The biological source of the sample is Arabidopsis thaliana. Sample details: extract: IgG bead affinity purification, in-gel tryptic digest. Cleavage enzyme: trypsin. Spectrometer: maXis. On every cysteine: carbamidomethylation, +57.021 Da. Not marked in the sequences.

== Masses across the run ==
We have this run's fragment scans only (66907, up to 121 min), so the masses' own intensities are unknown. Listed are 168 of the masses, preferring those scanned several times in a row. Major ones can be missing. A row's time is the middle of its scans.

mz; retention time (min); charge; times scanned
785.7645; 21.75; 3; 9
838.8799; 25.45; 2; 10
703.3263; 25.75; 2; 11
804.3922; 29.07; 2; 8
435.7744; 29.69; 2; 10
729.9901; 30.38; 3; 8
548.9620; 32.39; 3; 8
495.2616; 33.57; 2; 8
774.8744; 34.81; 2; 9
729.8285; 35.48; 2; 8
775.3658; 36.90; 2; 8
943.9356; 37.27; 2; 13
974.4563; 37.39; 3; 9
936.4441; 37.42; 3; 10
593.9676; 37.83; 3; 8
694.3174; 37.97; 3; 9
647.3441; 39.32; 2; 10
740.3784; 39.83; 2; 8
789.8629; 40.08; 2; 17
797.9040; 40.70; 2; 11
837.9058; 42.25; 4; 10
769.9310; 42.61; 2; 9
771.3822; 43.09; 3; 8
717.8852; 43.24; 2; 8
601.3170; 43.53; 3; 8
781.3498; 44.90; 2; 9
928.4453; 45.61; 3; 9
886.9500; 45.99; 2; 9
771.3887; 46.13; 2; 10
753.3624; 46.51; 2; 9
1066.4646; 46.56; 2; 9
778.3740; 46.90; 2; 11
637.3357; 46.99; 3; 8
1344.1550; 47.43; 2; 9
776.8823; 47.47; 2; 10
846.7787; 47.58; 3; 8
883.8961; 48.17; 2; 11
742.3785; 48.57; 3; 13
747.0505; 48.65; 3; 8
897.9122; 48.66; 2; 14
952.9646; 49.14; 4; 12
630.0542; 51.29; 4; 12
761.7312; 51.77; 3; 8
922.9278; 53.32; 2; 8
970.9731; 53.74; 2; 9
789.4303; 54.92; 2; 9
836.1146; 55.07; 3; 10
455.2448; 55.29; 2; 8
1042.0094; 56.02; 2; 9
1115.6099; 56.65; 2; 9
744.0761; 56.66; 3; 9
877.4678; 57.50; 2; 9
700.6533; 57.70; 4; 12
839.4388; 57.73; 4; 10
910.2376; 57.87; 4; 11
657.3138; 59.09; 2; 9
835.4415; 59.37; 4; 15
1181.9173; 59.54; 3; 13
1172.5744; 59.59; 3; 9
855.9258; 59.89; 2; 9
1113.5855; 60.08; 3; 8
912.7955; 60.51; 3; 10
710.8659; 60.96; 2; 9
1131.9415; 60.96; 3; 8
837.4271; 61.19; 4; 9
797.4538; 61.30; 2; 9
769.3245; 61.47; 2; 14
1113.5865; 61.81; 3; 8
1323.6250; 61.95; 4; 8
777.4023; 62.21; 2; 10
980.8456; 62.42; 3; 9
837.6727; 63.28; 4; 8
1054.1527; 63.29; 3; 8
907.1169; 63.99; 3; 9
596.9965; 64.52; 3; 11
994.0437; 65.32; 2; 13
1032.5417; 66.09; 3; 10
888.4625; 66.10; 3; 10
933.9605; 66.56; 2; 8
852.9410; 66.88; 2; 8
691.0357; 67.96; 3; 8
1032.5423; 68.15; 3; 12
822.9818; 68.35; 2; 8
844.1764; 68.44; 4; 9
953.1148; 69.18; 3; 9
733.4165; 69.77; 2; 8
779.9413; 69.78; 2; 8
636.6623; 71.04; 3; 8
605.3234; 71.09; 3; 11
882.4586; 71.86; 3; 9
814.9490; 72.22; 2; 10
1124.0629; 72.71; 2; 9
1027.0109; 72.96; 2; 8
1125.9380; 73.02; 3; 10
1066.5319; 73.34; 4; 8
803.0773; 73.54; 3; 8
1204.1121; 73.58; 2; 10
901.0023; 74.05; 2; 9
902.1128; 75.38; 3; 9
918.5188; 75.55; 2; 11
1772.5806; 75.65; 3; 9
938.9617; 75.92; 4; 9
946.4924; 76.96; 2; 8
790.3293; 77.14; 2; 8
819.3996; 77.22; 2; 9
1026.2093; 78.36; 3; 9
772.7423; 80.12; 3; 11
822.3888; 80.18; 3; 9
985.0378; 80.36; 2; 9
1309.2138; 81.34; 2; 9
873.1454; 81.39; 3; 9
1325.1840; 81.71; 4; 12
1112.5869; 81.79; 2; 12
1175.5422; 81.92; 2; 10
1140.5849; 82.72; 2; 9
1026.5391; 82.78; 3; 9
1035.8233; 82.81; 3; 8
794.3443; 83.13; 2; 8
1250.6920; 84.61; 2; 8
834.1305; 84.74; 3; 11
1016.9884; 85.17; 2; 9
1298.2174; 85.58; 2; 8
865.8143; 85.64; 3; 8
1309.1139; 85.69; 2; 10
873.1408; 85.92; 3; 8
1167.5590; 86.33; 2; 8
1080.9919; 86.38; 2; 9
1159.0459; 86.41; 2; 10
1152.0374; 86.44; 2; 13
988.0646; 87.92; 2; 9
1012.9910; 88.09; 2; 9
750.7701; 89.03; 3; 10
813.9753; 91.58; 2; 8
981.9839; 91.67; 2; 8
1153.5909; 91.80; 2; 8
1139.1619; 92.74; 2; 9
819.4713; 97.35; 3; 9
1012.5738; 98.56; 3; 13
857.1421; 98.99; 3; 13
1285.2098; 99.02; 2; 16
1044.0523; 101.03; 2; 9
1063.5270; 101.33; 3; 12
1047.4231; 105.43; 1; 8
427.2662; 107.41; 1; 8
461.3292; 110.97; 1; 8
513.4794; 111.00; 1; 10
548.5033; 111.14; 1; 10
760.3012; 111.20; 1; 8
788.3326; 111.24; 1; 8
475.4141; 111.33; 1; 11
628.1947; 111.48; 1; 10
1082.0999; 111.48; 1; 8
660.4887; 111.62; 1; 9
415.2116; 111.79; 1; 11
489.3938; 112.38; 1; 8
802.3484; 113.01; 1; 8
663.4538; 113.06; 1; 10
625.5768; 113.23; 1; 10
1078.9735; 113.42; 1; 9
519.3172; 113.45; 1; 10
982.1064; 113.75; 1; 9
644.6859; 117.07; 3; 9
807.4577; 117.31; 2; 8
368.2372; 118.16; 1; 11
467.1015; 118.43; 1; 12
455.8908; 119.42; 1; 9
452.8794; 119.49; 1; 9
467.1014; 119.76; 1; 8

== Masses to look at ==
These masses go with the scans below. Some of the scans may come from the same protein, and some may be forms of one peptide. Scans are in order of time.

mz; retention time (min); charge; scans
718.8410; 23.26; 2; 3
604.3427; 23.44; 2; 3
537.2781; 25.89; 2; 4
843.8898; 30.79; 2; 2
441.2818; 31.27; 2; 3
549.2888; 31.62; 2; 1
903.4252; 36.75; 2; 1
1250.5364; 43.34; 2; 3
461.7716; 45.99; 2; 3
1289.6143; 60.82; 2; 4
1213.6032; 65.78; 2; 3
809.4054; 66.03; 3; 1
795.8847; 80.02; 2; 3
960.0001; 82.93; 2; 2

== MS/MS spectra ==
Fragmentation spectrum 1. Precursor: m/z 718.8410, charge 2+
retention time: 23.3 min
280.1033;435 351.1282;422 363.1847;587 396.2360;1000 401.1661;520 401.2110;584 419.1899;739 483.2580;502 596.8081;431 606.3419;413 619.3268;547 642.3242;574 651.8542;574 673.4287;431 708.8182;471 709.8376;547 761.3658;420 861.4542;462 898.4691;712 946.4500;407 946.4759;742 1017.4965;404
Peptide call: FGGGTANASSSVPER (90%)
From: Plant UBX domain-containing protein 11 (PUX11, Q9ZW74)
Fragment assignments:
ion	m/z
y3	401.2110
y4-NH3	483.2580
precursor-H2O++	709.8376
y7	761.3658
y9	946.4500
y10	1017.4965

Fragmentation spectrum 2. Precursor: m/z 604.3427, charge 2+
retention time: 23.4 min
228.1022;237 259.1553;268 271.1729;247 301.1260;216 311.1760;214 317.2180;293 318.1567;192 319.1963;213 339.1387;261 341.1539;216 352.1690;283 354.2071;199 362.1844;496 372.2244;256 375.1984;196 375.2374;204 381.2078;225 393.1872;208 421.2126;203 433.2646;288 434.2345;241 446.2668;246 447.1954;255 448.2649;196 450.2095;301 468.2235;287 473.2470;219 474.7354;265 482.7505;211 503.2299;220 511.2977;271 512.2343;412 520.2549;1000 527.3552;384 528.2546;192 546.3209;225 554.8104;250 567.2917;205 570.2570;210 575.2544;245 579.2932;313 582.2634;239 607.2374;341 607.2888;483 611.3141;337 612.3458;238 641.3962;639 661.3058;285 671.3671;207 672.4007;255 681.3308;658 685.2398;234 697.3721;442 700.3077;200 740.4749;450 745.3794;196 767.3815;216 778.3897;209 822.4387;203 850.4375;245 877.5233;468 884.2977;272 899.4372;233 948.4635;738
Peptide call: VSGSHVNPLGIK (99%)
From: tRNA (guanine(26)-N(2))-dimethyltransferase 1 (At5g15810, Q9LFU5)
Fragment assignments:
ion	m/z
y3	317.2180
b5-H2O	450.2095
b5	468.2235
y10++	511.2977
y5	527.3552
y11++	554.8104
b6	567.2917
y6	641.3962
b7	681.3308
y7	740.4749
b8	778.3897
y8	877.5233

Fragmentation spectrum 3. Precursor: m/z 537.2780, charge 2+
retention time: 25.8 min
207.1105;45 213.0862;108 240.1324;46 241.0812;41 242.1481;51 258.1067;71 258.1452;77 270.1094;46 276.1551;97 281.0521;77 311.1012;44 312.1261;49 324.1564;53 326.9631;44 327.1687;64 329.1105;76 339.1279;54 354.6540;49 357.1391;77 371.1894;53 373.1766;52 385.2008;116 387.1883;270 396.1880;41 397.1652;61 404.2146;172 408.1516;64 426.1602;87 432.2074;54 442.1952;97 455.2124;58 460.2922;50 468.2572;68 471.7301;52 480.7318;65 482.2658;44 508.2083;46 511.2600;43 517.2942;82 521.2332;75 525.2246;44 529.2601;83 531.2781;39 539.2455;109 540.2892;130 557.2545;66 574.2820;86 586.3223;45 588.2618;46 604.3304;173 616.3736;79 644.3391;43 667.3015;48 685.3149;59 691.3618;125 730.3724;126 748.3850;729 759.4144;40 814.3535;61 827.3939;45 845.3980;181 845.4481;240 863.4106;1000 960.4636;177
Peptide call: LPDGSSLQEK (99%)
From: Plant UBX domain-containing protein 11 (PUX11, Q9ZW74)
Fragment assignments:
ion	m/z
int PD	213.0862
int LQ	242.1481
int QE	258.1067
y2-H2O	258.1452
int PDG	270.1094
y2	276.1551
int PDGS	357.1391
int LQE	371.1894
y3-NH3	387.1883
y3	404.2146
y8++	432.2074
y9-H2O++	471.7301
y9++	480.7318
y4	517.2942
a6	529.2601
b6-H2O	539.2455
b6	557.2545
y5-H2O	586.3223
y5	604.3304
y6	691.3618
y7-H2O	730.3724
y7	748.3850
y8-H2O	845.3980
y8	863.4106
y9	960.4636

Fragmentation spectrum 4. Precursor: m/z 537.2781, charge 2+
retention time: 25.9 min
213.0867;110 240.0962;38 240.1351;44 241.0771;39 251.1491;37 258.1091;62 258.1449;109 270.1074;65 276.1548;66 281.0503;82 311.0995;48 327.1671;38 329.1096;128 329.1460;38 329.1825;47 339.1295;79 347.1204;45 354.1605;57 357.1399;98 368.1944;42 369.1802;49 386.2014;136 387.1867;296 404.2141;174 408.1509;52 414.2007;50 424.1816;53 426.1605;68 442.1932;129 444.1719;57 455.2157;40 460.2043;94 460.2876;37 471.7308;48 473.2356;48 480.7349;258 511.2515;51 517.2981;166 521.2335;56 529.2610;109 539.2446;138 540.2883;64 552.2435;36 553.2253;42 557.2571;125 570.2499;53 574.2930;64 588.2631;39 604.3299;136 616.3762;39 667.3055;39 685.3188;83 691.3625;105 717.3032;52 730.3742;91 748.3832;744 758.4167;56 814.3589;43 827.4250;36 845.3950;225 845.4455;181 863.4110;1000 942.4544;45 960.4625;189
The same precursor as scan 3 and at about the same time. The peaks in common include scan 3's y3, y4, y5, y6, y7, y8, y9 and y9++.
Peptide call: LPDGSSLQEK (99%)
From: Plant UBX domain-containing protein 11 (PUX11, Q9ZW74)
Fragment assignments:
ion	m/z
int PD	213.0867
int QE-H2O	240.0962
int QE	258.1091
y2-H2O	258.1449
int PDG	270.1074
y2	276.1548
int SLQ	329.1825
int DGSS	347.1204
int PDGS	357.1399
y3-H2O	386.2014
y3-NH3	387.1867
y3	404.2141
int PDGSS	444.1719
y9-H2O++	471.7308
y9++	480.7349
y4	517.2981
a6	529.2610
b6-H2O	539.2446
b6	557.2571
y5	604.3299
y6	691.3625
y7-H2O	730.3742
y7	748.3832
y8-H2O	845.3950
y8	863.4110
y9-H2O	942.4544
y9	960.4625

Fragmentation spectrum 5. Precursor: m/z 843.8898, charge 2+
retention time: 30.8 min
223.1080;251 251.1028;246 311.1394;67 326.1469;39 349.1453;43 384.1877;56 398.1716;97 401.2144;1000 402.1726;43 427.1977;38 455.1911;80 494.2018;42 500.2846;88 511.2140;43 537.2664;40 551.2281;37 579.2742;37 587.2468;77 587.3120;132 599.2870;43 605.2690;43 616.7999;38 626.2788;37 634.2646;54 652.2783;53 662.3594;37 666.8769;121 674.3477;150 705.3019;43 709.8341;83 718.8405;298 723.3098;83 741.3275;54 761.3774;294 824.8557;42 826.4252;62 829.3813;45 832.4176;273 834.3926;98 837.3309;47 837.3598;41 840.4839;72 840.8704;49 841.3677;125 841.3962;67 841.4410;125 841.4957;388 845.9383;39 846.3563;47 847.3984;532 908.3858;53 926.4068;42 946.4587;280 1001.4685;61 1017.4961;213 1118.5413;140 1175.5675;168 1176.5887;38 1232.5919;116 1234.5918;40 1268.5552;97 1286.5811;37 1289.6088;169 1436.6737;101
Against scan 1, this peptide measures about 250.10 Da heavier. The peaks in common include that scan's y3, y7, y9 and y10.
Peptide call: SYFGGGTANASSSVPER (99%)
From: Plant UBX domain-containing protein 11 (PUX11, Q9ZW74)
Fragment assignments:
ion	m/z
a2	223.1080
b2	251.1028
int YF	311.1394
y3-NH3	384.1877
b3	398.1716
y3	401.2144
a4	427.1977
b4	455.1911
b5-H2O	494.2018
y4	500.2846
b6-H2O	551.2281
y12-H2O++	579.2742
y5	587.3120
y13++	616.7999
b7-H2O	652.2783
y6	674.3477
y15-H2O++	709.8341
y15++	718.8405
b8-H2O	723.3098
b8	741.3275
y7	761.3774
y8	832.4176
b9-H2O	837.3598
b10-H2O	908.3858
b10	926.4068
y9	946.4587
y10	1017.4961
y11	1118.5413
y12	1175.5675
y13	1232.5919
b14-H2O	1268.5552
b14	1286.5811
y14	1289.6088
y15	1436.6737

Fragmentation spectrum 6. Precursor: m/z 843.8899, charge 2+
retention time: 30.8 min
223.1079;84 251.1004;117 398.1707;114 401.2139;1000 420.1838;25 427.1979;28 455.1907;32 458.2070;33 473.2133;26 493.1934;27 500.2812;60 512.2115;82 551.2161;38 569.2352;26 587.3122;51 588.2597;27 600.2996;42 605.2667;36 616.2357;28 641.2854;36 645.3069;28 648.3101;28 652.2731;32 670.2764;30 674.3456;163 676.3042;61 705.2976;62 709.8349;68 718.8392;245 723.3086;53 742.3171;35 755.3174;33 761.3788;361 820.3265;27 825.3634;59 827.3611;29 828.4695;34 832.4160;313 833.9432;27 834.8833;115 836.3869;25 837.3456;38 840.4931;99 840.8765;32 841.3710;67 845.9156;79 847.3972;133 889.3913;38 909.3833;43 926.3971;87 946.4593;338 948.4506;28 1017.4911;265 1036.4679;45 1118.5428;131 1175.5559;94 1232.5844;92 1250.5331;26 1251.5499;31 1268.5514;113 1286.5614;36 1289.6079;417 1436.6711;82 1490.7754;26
The same precursor as scan 5 and at about the same time. Shared peaks include scan 5's y9, y10, y11, y12, y13, y14, y15 and y15++.
Peptide call: SYFGGGTANASSSVPER (99%)
From: Plant UBX domain-containing protein 11 (PUX11, Q9ZW74)
Fragment assignments:
ion	m/z
a2	223.1079
b2	251.1004
b3	398.1707
y3	401.2139
a4	427.1979
b4	455.1907
y4	500.2812
b5	512.2115
b6	569.2352
y5	587.3122
y14++	645.3069
b7-H2O	652.2731
b7	670.2764
y6	674.3456
y15-H2O++	709.8349
y15++	718.8392
b8-H2O	723.3086
y7	761.3788
y8	832.4160
precursor-H2O++	834.8833
b9-H2O	837.3456
b10	926.3971
y9	946.4593
y10	1017.4911
y11	1118.5428
y12	1175.5559
y13	1232.5844
b14-H2O	1268.5514
b14	1286.5614
y14	1289.6079
y15	1436.6711

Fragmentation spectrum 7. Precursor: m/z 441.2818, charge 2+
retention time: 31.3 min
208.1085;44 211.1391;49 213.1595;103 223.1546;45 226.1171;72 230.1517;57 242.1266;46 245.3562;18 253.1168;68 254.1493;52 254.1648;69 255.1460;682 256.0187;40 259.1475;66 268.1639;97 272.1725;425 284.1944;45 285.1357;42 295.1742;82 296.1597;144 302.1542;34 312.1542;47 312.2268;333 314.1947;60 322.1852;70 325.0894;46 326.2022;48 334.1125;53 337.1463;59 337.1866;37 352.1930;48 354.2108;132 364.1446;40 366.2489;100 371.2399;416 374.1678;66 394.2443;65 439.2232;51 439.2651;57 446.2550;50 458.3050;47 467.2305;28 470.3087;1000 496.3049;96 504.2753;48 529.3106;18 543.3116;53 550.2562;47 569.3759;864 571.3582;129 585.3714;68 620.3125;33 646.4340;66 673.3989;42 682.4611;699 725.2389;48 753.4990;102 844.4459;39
Peptide call: QALVVVPR (99%)
From: Plant UBX domain-containing protein 11 (PUX11, Q9ZW74)
Fragment assignments:
ion	m/z
int LV	213.1595
y2-NH3	255.1460
y2	272.1725
int ALV	284.1944
b3-H2O	295.1742
b3-NH3	296.1597
int LVV	312.2268
y3-NH3	354.2108
y3	371.2399
b4-H2O	394.2443
y4	470.3087
y5	569.3759
y6	682.4611
y7	753.4990

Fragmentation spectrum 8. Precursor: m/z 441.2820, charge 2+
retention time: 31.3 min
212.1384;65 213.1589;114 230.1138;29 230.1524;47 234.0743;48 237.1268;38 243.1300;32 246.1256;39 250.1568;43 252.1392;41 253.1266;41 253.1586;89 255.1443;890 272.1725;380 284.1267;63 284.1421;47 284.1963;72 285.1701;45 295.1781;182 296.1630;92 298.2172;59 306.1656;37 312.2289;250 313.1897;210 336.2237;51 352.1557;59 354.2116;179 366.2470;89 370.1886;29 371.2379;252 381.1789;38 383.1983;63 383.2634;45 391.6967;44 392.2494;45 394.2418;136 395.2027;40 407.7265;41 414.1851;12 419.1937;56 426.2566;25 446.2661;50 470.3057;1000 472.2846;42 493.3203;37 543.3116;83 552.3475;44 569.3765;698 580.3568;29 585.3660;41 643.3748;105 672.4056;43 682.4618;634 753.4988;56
Same precursor as scan 7 and at about the same time. The peaks in common include scan 7's y2, y3, y4, y5, y6 and y7.
Peptide call: QALVVVPR (99%)
From: Plant UBX domain-containing protein 11 (PUX11, Q9ZW74)
Fragment assignments:
ion	m/z
int LV	213.1589
y2-NH3	255.1443
y2	272.1725
int ALV	284.1963
b3-H2O	295.1781
b3-NH3	296.1630
int LVV	312.2289
b3	313.1897
y3-NH3	354.2116
y3	371.2379
int ALVV	383.2634
b4-H2O	394.2418
y4	470.3057
b5-H2O	493.3203
y5-NH3	552.3475
y5	569.3765
y6	682.4618
y7	753.4988

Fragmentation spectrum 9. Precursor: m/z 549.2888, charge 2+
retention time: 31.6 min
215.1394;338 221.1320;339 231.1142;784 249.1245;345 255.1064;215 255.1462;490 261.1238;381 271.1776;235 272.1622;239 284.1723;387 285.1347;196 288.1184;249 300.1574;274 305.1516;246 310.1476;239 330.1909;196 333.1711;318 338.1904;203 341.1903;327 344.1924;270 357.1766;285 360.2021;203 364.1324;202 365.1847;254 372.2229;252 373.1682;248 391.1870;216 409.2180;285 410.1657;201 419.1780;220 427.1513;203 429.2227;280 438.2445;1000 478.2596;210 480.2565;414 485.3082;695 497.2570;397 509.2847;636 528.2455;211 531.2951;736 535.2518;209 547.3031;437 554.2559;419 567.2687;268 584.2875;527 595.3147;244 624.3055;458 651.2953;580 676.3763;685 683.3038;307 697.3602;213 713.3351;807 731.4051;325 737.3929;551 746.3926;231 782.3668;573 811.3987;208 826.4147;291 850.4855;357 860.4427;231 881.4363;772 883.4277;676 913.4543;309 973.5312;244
Peptide call: LASIESHANR (90%)
From: tRNA (guanine(26)-N(2))-dimethyltransferase 1 (At5g15810, Q9LFU5) (or a close relative)
Fragment assignments:
ion	m/z
b3	272.1622
y6++	357.1766
y3	360.2021
y4	497.2570
y5-NH3	567.2687
y5	584.2875
y6	713.3351
y7	826.4147
y8	913.4543

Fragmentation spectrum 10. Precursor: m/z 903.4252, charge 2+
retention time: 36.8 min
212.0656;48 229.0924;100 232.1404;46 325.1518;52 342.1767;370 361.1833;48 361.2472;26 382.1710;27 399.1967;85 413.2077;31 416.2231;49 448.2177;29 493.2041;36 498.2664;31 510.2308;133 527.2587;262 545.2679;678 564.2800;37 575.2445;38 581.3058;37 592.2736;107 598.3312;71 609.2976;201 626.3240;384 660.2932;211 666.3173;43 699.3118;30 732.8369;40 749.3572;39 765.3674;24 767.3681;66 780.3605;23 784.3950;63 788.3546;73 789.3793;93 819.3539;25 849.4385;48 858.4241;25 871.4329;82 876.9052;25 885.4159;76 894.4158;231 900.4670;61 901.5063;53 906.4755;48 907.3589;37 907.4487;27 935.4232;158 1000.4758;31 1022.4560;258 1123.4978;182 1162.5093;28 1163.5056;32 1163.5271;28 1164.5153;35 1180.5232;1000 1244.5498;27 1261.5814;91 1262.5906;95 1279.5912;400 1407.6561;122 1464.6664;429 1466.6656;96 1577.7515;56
Peptide call: NNLGQVGTSFQDPSEGR (99%)
From: Plant UBX domain-containing protein 11 (PUX11, Q9ZW74)
Fragment assignments:
ion	m/z
b2-NH3	212.0656
b2	229.0924
y2	232.1404
b3-NH3	325.1518
b3	342.1767
y3	361.1833
b4-NH3	382.1710
b4	399.1967
y4	448.2177
b5-NH3	510.2308
b5	527.2587
y5	545.2679
a6	598.3312
b6-NH3	609.2976
b6	626.3240
y6	660.2932
b7-NH3	666.3173
y14++	732.8369
b8-NH3	767.3681
b8	784.3950
y7	788.3546
y15++	789.3793
b9	871.4329
precursor-H2O++	894.4158
y8	935.4232
b10-H2O	1000.4758
y9	1022.4560
y10	1123.4978
y11-H2O	1162.5093
y11-NH3	1163.5056
y11-NH3 isotope	1164.5153
y11	1180.5232
b12-NH3	1244.5498
b12	1261.5814
b12 isotope	1262.5906
y12	1279.5912
y13	1407.6561
y14	1464.6664
y15	1577.7515

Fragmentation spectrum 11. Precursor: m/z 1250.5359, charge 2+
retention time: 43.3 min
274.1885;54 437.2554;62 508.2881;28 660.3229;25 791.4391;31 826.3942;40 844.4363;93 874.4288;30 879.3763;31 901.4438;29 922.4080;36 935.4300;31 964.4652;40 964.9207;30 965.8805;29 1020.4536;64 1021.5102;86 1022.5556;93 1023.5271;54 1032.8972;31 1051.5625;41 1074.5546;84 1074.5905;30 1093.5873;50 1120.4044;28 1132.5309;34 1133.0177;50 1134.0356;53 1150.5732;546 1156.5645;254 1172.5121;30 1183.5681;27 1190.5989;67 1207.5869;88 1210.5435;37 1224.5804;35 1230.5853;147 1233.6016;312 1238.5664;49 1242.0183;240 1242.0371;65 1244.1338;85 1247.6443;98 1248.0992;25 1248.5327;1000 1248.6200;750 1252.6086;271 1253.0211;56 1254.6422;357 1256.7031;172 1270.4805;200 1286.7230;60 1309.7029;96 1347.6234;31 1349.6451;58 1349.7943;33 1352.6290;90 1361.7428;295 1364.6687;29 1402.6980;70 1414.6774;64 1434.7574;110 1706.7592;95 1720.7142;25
Peptide call: GTSYSESNNNTDPNSGGYFAYVR (60%)
From: Plant UBX domain-containing protein 11 (PUX11, Q9ZW74), if the peptide is right
Fragment assignments:
ion	m/z
y2	274.1885
y3	437.2554
y4	508.2881
y11	1230.5853
precursor-NH3++	1242.0183
b12	1270.4805

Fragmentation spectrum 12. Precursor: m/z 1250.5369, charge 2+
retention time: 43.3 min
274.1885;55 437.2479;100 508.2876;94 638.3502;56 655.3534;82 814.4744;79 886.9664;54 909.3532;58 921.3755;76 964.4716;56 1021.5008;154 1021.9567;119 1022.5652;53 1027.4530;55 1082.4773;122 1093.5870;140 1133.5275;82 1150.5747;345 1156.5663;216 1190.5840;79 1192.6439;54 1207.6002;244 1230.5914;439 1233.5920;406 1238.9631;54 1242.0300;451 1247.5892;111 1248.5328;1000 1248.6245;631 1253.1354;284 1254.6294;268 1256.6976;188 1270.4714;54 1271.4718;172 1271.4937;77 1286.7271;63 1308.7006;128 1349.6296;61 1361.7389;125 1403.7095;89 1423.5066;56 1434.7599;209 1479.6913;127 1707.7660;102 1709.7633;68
Peptide call: GTSYSESNNNTDPNSGGYFAYVR (90%)
From: Plant UBX domain-containing protein 11 (PUX11, Q9ZW74)
Fragment assignments:
ion	m/z
y2	274.1885
y3	437.2479
y4	508.2876
y5	655.3534
y10	1133.5275
y11	1230.5914
precursor-NH3++	1242.0300
b12	1270.4714

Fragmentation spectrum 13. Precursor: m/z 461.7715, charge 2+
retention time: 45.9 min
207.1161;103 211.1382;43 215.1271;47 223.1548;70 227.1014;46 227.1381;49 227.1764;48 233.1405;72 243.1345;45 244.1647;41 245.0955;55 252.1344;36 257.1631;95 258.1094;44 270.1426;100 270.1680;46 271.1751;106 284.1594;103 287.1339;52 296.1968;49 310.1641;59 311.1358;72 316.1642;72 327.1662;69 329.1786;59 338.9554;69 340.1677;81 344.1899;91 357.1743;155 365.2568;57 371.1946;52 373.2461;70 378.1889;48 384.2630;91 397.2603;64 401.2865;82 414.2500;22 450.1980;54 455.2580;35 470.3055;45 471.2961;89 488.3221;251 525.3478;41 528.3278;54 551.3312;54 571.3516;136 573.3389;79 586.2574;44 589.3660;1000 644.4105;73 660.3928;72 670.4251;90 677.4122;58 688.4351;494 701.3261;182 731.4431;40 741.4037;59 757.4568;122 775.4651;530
Peptide call: FSVTSILR (99%)
From: Plant UBX domain-containing protein 11 (PUX11, Q9ZW74)
Fragment assignments:
ion	m/z
int IL	227.1764
y2-NH3	271.1751
b3-H2O	316.1642
y3-NH3	384.2630
y3	401.2865
y4-H2O	470.3055
y4-NH3	471.2961
y4	488.3221
y5-H2O	571.3516
y5	589.3660
y6-H2O	670.4251
y6	688.4351
y7-H2O	757.4568
y7	775.4651

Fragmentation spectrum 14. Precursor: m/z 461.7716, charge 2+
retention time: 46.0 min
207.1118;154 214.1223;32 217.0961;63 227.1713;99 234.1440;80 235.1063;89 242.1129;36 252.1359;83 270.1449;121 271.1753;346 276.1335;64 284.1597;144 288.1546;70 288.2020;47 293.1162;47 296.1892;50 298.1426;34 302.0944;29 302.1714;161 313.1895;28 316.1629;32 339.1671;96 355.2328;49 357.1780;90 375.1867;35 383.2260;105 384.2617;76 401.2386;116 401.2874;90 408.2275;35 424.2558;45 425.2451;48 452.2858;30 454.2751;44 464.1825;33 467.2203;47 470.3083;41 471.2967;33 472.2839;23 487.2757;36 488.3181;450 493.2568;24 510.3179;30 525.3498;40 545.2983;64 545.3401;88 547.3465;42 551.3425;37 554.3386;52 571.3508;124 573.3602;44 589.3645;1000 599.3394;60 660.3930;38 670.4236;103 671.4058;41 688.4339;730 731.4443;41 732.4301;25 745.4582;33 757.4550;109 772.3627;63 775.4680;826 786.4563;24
The same precursor as scan 13 and at about the same time. Recurring here: that scan's y3, y4, y5, y6 and y7.
Peptide call: FSVTSILR (99%)
From: Plant UBX domain-containing protein 11 (PUX11, Q9ZW74)
Fragment assignments:
ion	m/z
a2	207.1118
b2-H2O	217.0961
b2	235.1063
int SVT-H2O	270.1449
y2-NH3	271.1753
int TSI-H2O	284.1597
int SVT	288.1546
y2	288.2020
int TSI	302.1714
b3-H2O	316.1629
int SVTS	375.1867
y3-NH3	384.2617
int VTSI	401.2386
y3	401.2874
y4-H2O	470.3083
y4-NH3	471.2967
y4	488.3181
y5-H2O	571.3508
y5	589.3645
y6-H2O	670.4236
y6-NH3	671.4058
y6	688.4339
y7-H2O	757.4550
y7	775.4680

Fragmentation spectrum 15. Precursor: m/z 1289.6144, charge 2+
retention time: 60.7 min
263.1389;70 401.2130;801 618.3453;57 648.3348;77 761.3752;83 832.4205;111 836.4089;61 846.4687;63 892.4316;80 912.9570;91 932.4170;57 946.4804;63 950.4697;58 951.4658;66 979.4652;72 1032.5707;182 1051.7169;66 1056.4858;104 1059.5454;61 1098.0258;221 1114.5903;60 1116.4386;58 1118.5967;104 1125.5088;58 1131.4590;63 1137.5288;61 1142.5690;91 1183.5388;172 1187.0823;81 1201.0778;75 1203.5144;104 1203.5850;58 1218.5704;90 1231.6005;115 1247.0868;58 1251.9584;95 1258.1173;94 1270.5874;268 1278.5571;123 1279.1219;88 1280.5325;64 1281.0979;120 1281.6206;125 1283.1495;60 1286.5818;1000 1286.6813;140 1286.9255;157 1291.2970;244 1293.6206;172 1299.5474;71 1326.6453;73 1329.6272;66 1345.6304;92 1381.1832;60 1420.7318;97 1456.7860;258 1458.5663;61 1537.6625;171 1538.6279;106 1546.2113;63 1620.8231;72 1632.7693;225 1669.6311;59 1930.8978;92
Relative to scan 6, this peptide measures about 891.45 Da heavier. Recurring here: that scan's y3, y7 and y8. Shifted by that mass: scan 6's b2 to 1142.5690 (b10 here).
Peptide call: VLSYANPFSYFGGGTANASSSVPER (90%)
From: Plant UBX domain-containing protein 11 (PUX11, Q9ZW74)
Fragment assignments:
ion	m/z
y3	401.2130
b6	648.3348
y7	761.3752
y8	832.4205
b10-NH3	1125.5088
b10	1142.5690
y23++	1183.5388
precursor-NH3++	1281.0979
b12-NH3	1329.6272
b16	1632.7693
y19	1930.8978

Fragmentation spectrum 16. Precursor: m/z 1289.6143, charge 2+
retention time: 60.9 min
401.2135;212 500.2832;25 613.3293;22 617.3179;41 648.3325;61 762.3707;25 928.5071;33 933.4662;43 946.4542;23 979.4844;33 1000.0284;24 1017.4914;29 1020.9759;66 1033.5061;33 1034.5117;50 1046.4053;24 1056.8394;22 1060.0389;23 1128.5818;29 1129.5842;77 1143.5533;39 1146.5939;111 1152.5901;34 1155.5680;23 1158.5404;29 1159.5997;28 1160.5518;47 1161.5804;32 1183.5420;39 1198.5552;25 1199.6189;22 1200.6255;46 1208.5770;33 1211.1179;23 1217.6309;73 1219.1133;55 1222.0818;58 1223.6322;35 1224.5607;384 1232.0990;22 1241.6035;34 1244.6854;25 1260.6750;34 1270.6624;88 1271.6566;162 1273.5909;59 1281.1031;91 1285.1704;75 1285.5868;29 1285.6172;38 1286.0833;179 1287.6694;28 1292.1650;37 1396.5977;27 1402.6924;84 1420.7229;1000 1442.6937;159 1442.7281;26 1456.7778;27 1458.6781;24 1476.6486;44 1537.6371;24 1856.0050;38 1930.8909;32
Same precursor as scan 15 and at about the same time. The peaks in common include scan 15's b6, y3, y19 and y23++.
Peptide call: VLSYANPFSYFGGGTANASSSVPER (90%)
From: Plant UBX domain-containing protein 11 (PUX11, Q9ZW74)
Fragment assignments:
ion	m/z
y3	401.2135
y4	500.2832
b6	648.3325
y9	946.4542
b9	979.4844
y10	1017.4914
y12-NH3	1158.5404
y23++	1183.5420
precursor-NH3++	1281.1031
y19	1930.8909

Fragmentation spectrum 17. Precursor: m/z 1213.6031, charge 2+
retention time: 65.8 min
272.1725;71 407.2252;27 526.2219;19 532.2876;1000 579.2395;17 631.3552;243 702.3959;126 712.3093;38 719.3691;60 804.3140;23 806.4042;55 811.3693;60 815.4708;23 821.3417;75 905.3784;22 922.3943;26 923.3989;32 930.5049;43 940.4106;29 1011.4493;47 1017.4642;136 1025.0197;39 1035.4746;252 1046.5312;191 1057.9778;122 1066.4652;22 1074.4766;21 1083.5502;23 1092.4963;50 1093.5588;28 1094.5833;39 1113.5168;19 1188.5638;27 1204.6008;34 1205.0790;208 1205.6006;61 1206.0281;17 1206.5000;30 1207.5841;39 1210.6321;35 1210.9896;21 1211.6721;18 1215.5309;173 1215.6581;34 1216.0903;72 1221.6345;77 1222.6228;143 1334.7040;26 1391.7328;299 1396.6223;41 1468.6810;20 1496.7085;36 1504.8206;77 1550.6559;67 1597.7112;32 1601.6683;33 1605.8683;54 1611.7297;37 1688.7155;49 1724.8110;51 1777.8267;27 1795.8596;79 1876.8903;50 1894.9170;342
Peptide call: DYVNSNQTIGLGAYDLAVPYPR (99%)
From: Plant UBX domain-containing protein 11 (PUX11, Q9ZW74)
Fragment assignments:
ion	m/z
y2	272.1725
y4	532.2876
b5	579.2395
y5	631.3552
y6	702.3959
b7-NH3	804.3140
y7	815.4708
b7	821.3417
b8-NH3	905.3784
b8	922.3943
y8	930.5049
b9-H2O	1017.4642
y19++	1025.0197
b9	1035.4746
b10-H2O	1074.4766
b10	1092.4963
y9	1093.5588
b11-NH3	1188.5638
precursor-H2O++	1204.6008
precursor-NH3++	1205.0790
y11	1221.6345
y12	1334.7040
y13	1391.7328
b14	1496.7085
y14	1504.8206
y15	1605.8683
b15	1611.7297
b16	1724.8110
b17-H2O	1777.8267
b17	1795.8596
b18-H2O	1876.8903
b18	1894.9170

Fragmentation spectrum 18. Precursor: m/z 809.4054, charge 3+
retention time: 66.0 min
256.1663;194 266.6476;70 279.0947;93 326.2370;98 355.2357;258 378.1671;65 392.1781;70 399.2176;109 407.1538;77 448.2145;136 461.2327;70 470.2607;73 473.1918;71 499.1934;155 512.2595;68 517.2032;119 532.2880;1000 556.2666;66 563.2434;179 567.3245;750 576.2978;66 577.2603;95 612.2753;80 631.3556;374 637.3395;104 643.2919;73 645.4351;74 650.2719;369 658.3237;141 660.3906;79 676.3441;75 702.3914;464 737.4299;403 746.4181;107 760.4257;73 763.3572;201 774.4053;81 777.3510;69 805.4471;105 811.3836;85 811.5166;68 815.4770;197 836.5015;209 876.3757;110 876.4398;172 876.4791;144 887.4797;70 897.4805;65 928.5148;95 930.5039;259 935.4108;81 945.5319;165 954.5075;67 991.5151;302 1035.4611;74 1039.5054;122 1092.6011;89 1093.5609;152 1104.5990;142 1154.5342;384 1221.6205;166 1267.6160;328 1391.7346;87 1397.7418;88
The same neutral mass as scan 17, at another charge and at about the same time. Recurring here: scan 17's y4, y5, y6, y7, y8, y9, y11 and y13.
Peptide call: DYVNSNQTIGLGAYDLAVPYPR (90%)
From: Plant UBX domain-containing protein 11 (PUX11, Q9ZW74)
Fragment assignments:
ion	m/z
y4++	266.6476
b2	279.0947
b3	378.1671
int YDL	392.1781
int GAYD	407.1538
y4	532.2880
y5	631.3556
y6	702.3914
y7	815.4770
y8	930.5039
b9	1035.4611
y9	1093.5609
y11	1221.6205
y13	1391.7346

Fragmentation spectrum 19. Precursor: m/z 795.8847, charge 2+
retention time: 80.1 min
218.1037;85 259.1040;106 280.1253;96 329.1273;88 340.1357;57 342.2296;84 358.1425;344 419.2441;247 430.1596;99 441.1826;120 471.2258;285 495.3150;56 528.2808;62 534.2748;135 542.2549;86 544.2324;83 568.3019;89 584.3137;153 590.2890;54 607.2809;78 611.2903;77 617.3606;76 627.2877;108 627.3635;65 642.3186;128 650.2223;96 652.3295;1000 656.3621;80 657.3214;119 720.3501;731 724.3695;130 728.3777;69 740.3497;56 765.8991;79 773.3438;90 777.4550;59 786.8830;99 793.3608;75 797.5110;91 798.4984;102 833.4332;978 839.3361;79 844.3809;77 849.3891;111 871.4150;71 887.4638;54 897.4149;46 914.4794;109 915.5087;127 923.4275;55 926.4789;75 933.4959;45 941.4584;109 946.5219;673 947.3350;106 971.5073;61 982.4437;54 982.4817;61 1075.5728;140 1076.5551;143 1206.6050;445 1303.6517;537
Peptide call: TDAPMEIIWDIMR (99%)
From: tRNA (guanine(26)-N(2))-dimethyltransferase 1 (At5g15810, Q9LFU5)
Fragment assignments:
ion	m/z
int PME-H2O	340.1357
int PME	358.1425
y3	419.2441
int PMEI	471.2258
int IIWD	528.2808
y4	534.2748
int PMEII	584.3137
y10++	652.3295
y5	720.3501
precursor-H2O++	786.8830
y6	833.4332
b8	871.4150
y7	946.5219
y8	1075.5728
y9	1206.6050
y10	1303.6517

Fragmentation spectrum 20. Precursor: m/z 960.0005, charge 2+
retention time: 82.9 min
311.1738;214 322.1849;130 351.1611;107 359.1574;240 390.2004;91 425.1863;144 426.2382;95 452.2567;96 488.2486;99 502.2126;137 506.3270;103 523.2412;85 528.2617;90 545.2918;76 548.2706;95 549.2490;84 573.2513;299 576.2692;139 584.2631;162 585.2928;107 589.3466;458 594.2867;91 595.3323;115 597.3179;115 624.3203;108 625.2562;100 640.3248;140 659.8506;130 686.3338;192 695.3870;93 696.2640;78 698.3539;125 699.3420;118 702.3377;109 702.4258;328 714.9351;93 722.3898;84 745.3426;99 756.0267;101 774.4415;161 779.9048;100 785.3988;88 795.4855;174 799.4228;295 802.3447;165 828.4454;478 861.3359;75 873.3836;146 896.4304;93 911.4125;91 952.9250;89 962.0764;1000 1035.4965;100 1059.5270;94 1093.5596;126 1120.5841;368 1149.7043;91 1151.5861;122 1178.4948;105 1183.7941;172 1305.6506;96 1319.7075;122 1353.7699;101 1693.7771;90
Peptide call: (ac)-TTEQALLSMEALPLGFR (90%)
From: NAC domain-containing protein 14 (NAC014, B5X570)
Fragment assignments:
ion	m/z
y2	322.1849
int TEQ	359.1574
b4	502.2126
b5	573.2513
y5	589.3466
b6	686.3338
y6	702.4258
b7	799.4228
y10	1120.5841

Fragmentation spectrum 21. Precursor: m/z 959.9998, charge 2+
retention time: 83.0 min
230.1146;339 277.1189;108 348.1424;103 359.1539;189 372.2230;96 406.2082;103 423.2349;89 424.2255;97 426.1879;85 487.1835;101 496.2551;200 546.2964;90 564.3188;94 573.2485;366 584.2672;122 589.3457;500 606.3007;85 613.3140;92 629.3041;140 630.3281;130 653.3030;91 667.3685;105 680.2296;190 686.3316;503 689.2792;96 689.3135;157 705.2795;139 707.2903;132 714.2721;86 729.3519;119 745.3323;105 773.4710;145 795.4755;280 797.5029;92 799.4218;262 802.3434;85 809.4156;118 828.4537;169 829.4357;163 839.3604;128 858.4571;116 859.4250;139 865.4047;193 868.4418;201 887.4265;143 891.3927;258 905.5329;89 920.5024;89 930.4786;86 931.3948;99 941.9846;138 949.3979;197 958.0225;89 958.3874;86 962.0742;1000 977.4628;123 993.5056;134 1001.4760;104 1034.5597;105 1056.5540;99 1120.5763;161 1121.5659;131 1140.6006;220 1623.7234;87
Same precursor as scan 20 and at about the same time. Shared peaks include scan 20's b5, b6, b7, y5 and y10.
Peptide call: (ac)-TTEQALLSMEALPLGFR (90%)
From: NAC domain-containing protein 14 (NAC014, B5X570)
Fragment assignments:
ion	m/z
int TEQ	359.1539
b5	573.2485
y5	589.3457
b6	686.3316
y7	773.4710
b7	799.4218
y15-NH3++	829.4357
b8-H2O	868.4418
y10	1120.5763

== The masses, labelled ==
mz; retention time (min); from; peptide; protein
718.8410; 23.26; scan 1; FGGGTANASSSVPER; PUX11
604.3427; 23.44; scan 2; VSGSHVNPLGIK; At5g15810
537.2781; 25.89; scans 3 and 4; LPDGSSLQEK; PUX11
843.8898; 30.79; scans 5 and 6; SYFGGGTANASSSVPER; PUX11
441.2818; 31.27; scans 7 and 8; QALVVVPR; PUX11
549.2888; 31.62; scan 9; LASIESHANR; At5g15810 (or a close relative)
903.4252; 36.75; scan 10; NNLGQVGTSFQDPSEGR; PUX11
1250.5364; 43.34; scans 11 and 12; GTSYSESNNNTDPNSGGYFAYVR; PUX11
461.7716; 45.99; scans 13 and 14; FSVTSILR; PUX11
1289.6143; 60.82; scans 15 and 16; VLSYANPFSYFGGGTANASSSVPER; PUX11
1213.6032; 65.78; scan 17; DYVNSNQTIGLGAYDLAVPYPR; PUX11
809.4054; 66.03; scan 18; DYVNSNQTIGLGAYDLAVPYPR; PUX11
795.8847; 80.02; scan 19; TDAPMEIIWDIMR; At5g15810
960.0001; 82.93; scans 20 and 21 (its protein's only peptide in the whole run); (ac)-TTEQALLSMEALPLGFR; NAC014 (rests on one peptide)

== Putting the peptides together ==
- Scans 1, 3, 4, 5, 6, 7, 8, 10, 12, 13, 14, 15, 16, 17 and 18: 9 peptides of Plant UBX domain-containing protein 11 (PUX11, Q9ZW74). These scans cover residues 323-340, 344-365, 386-393, 402-424, 426-450 and 460-476 of its 531 residues. Scan 11 may belong here too.
- Scans 2, 9 and 19: 3 peptides of tRNA (guanine(26)-N(2))-dimethyltransferase 1 (At5g15810, Q9LFU5). These scans cover residues 263-272 and 442-466 of its 593 residues. 1 of the peptides could also come from a close relative.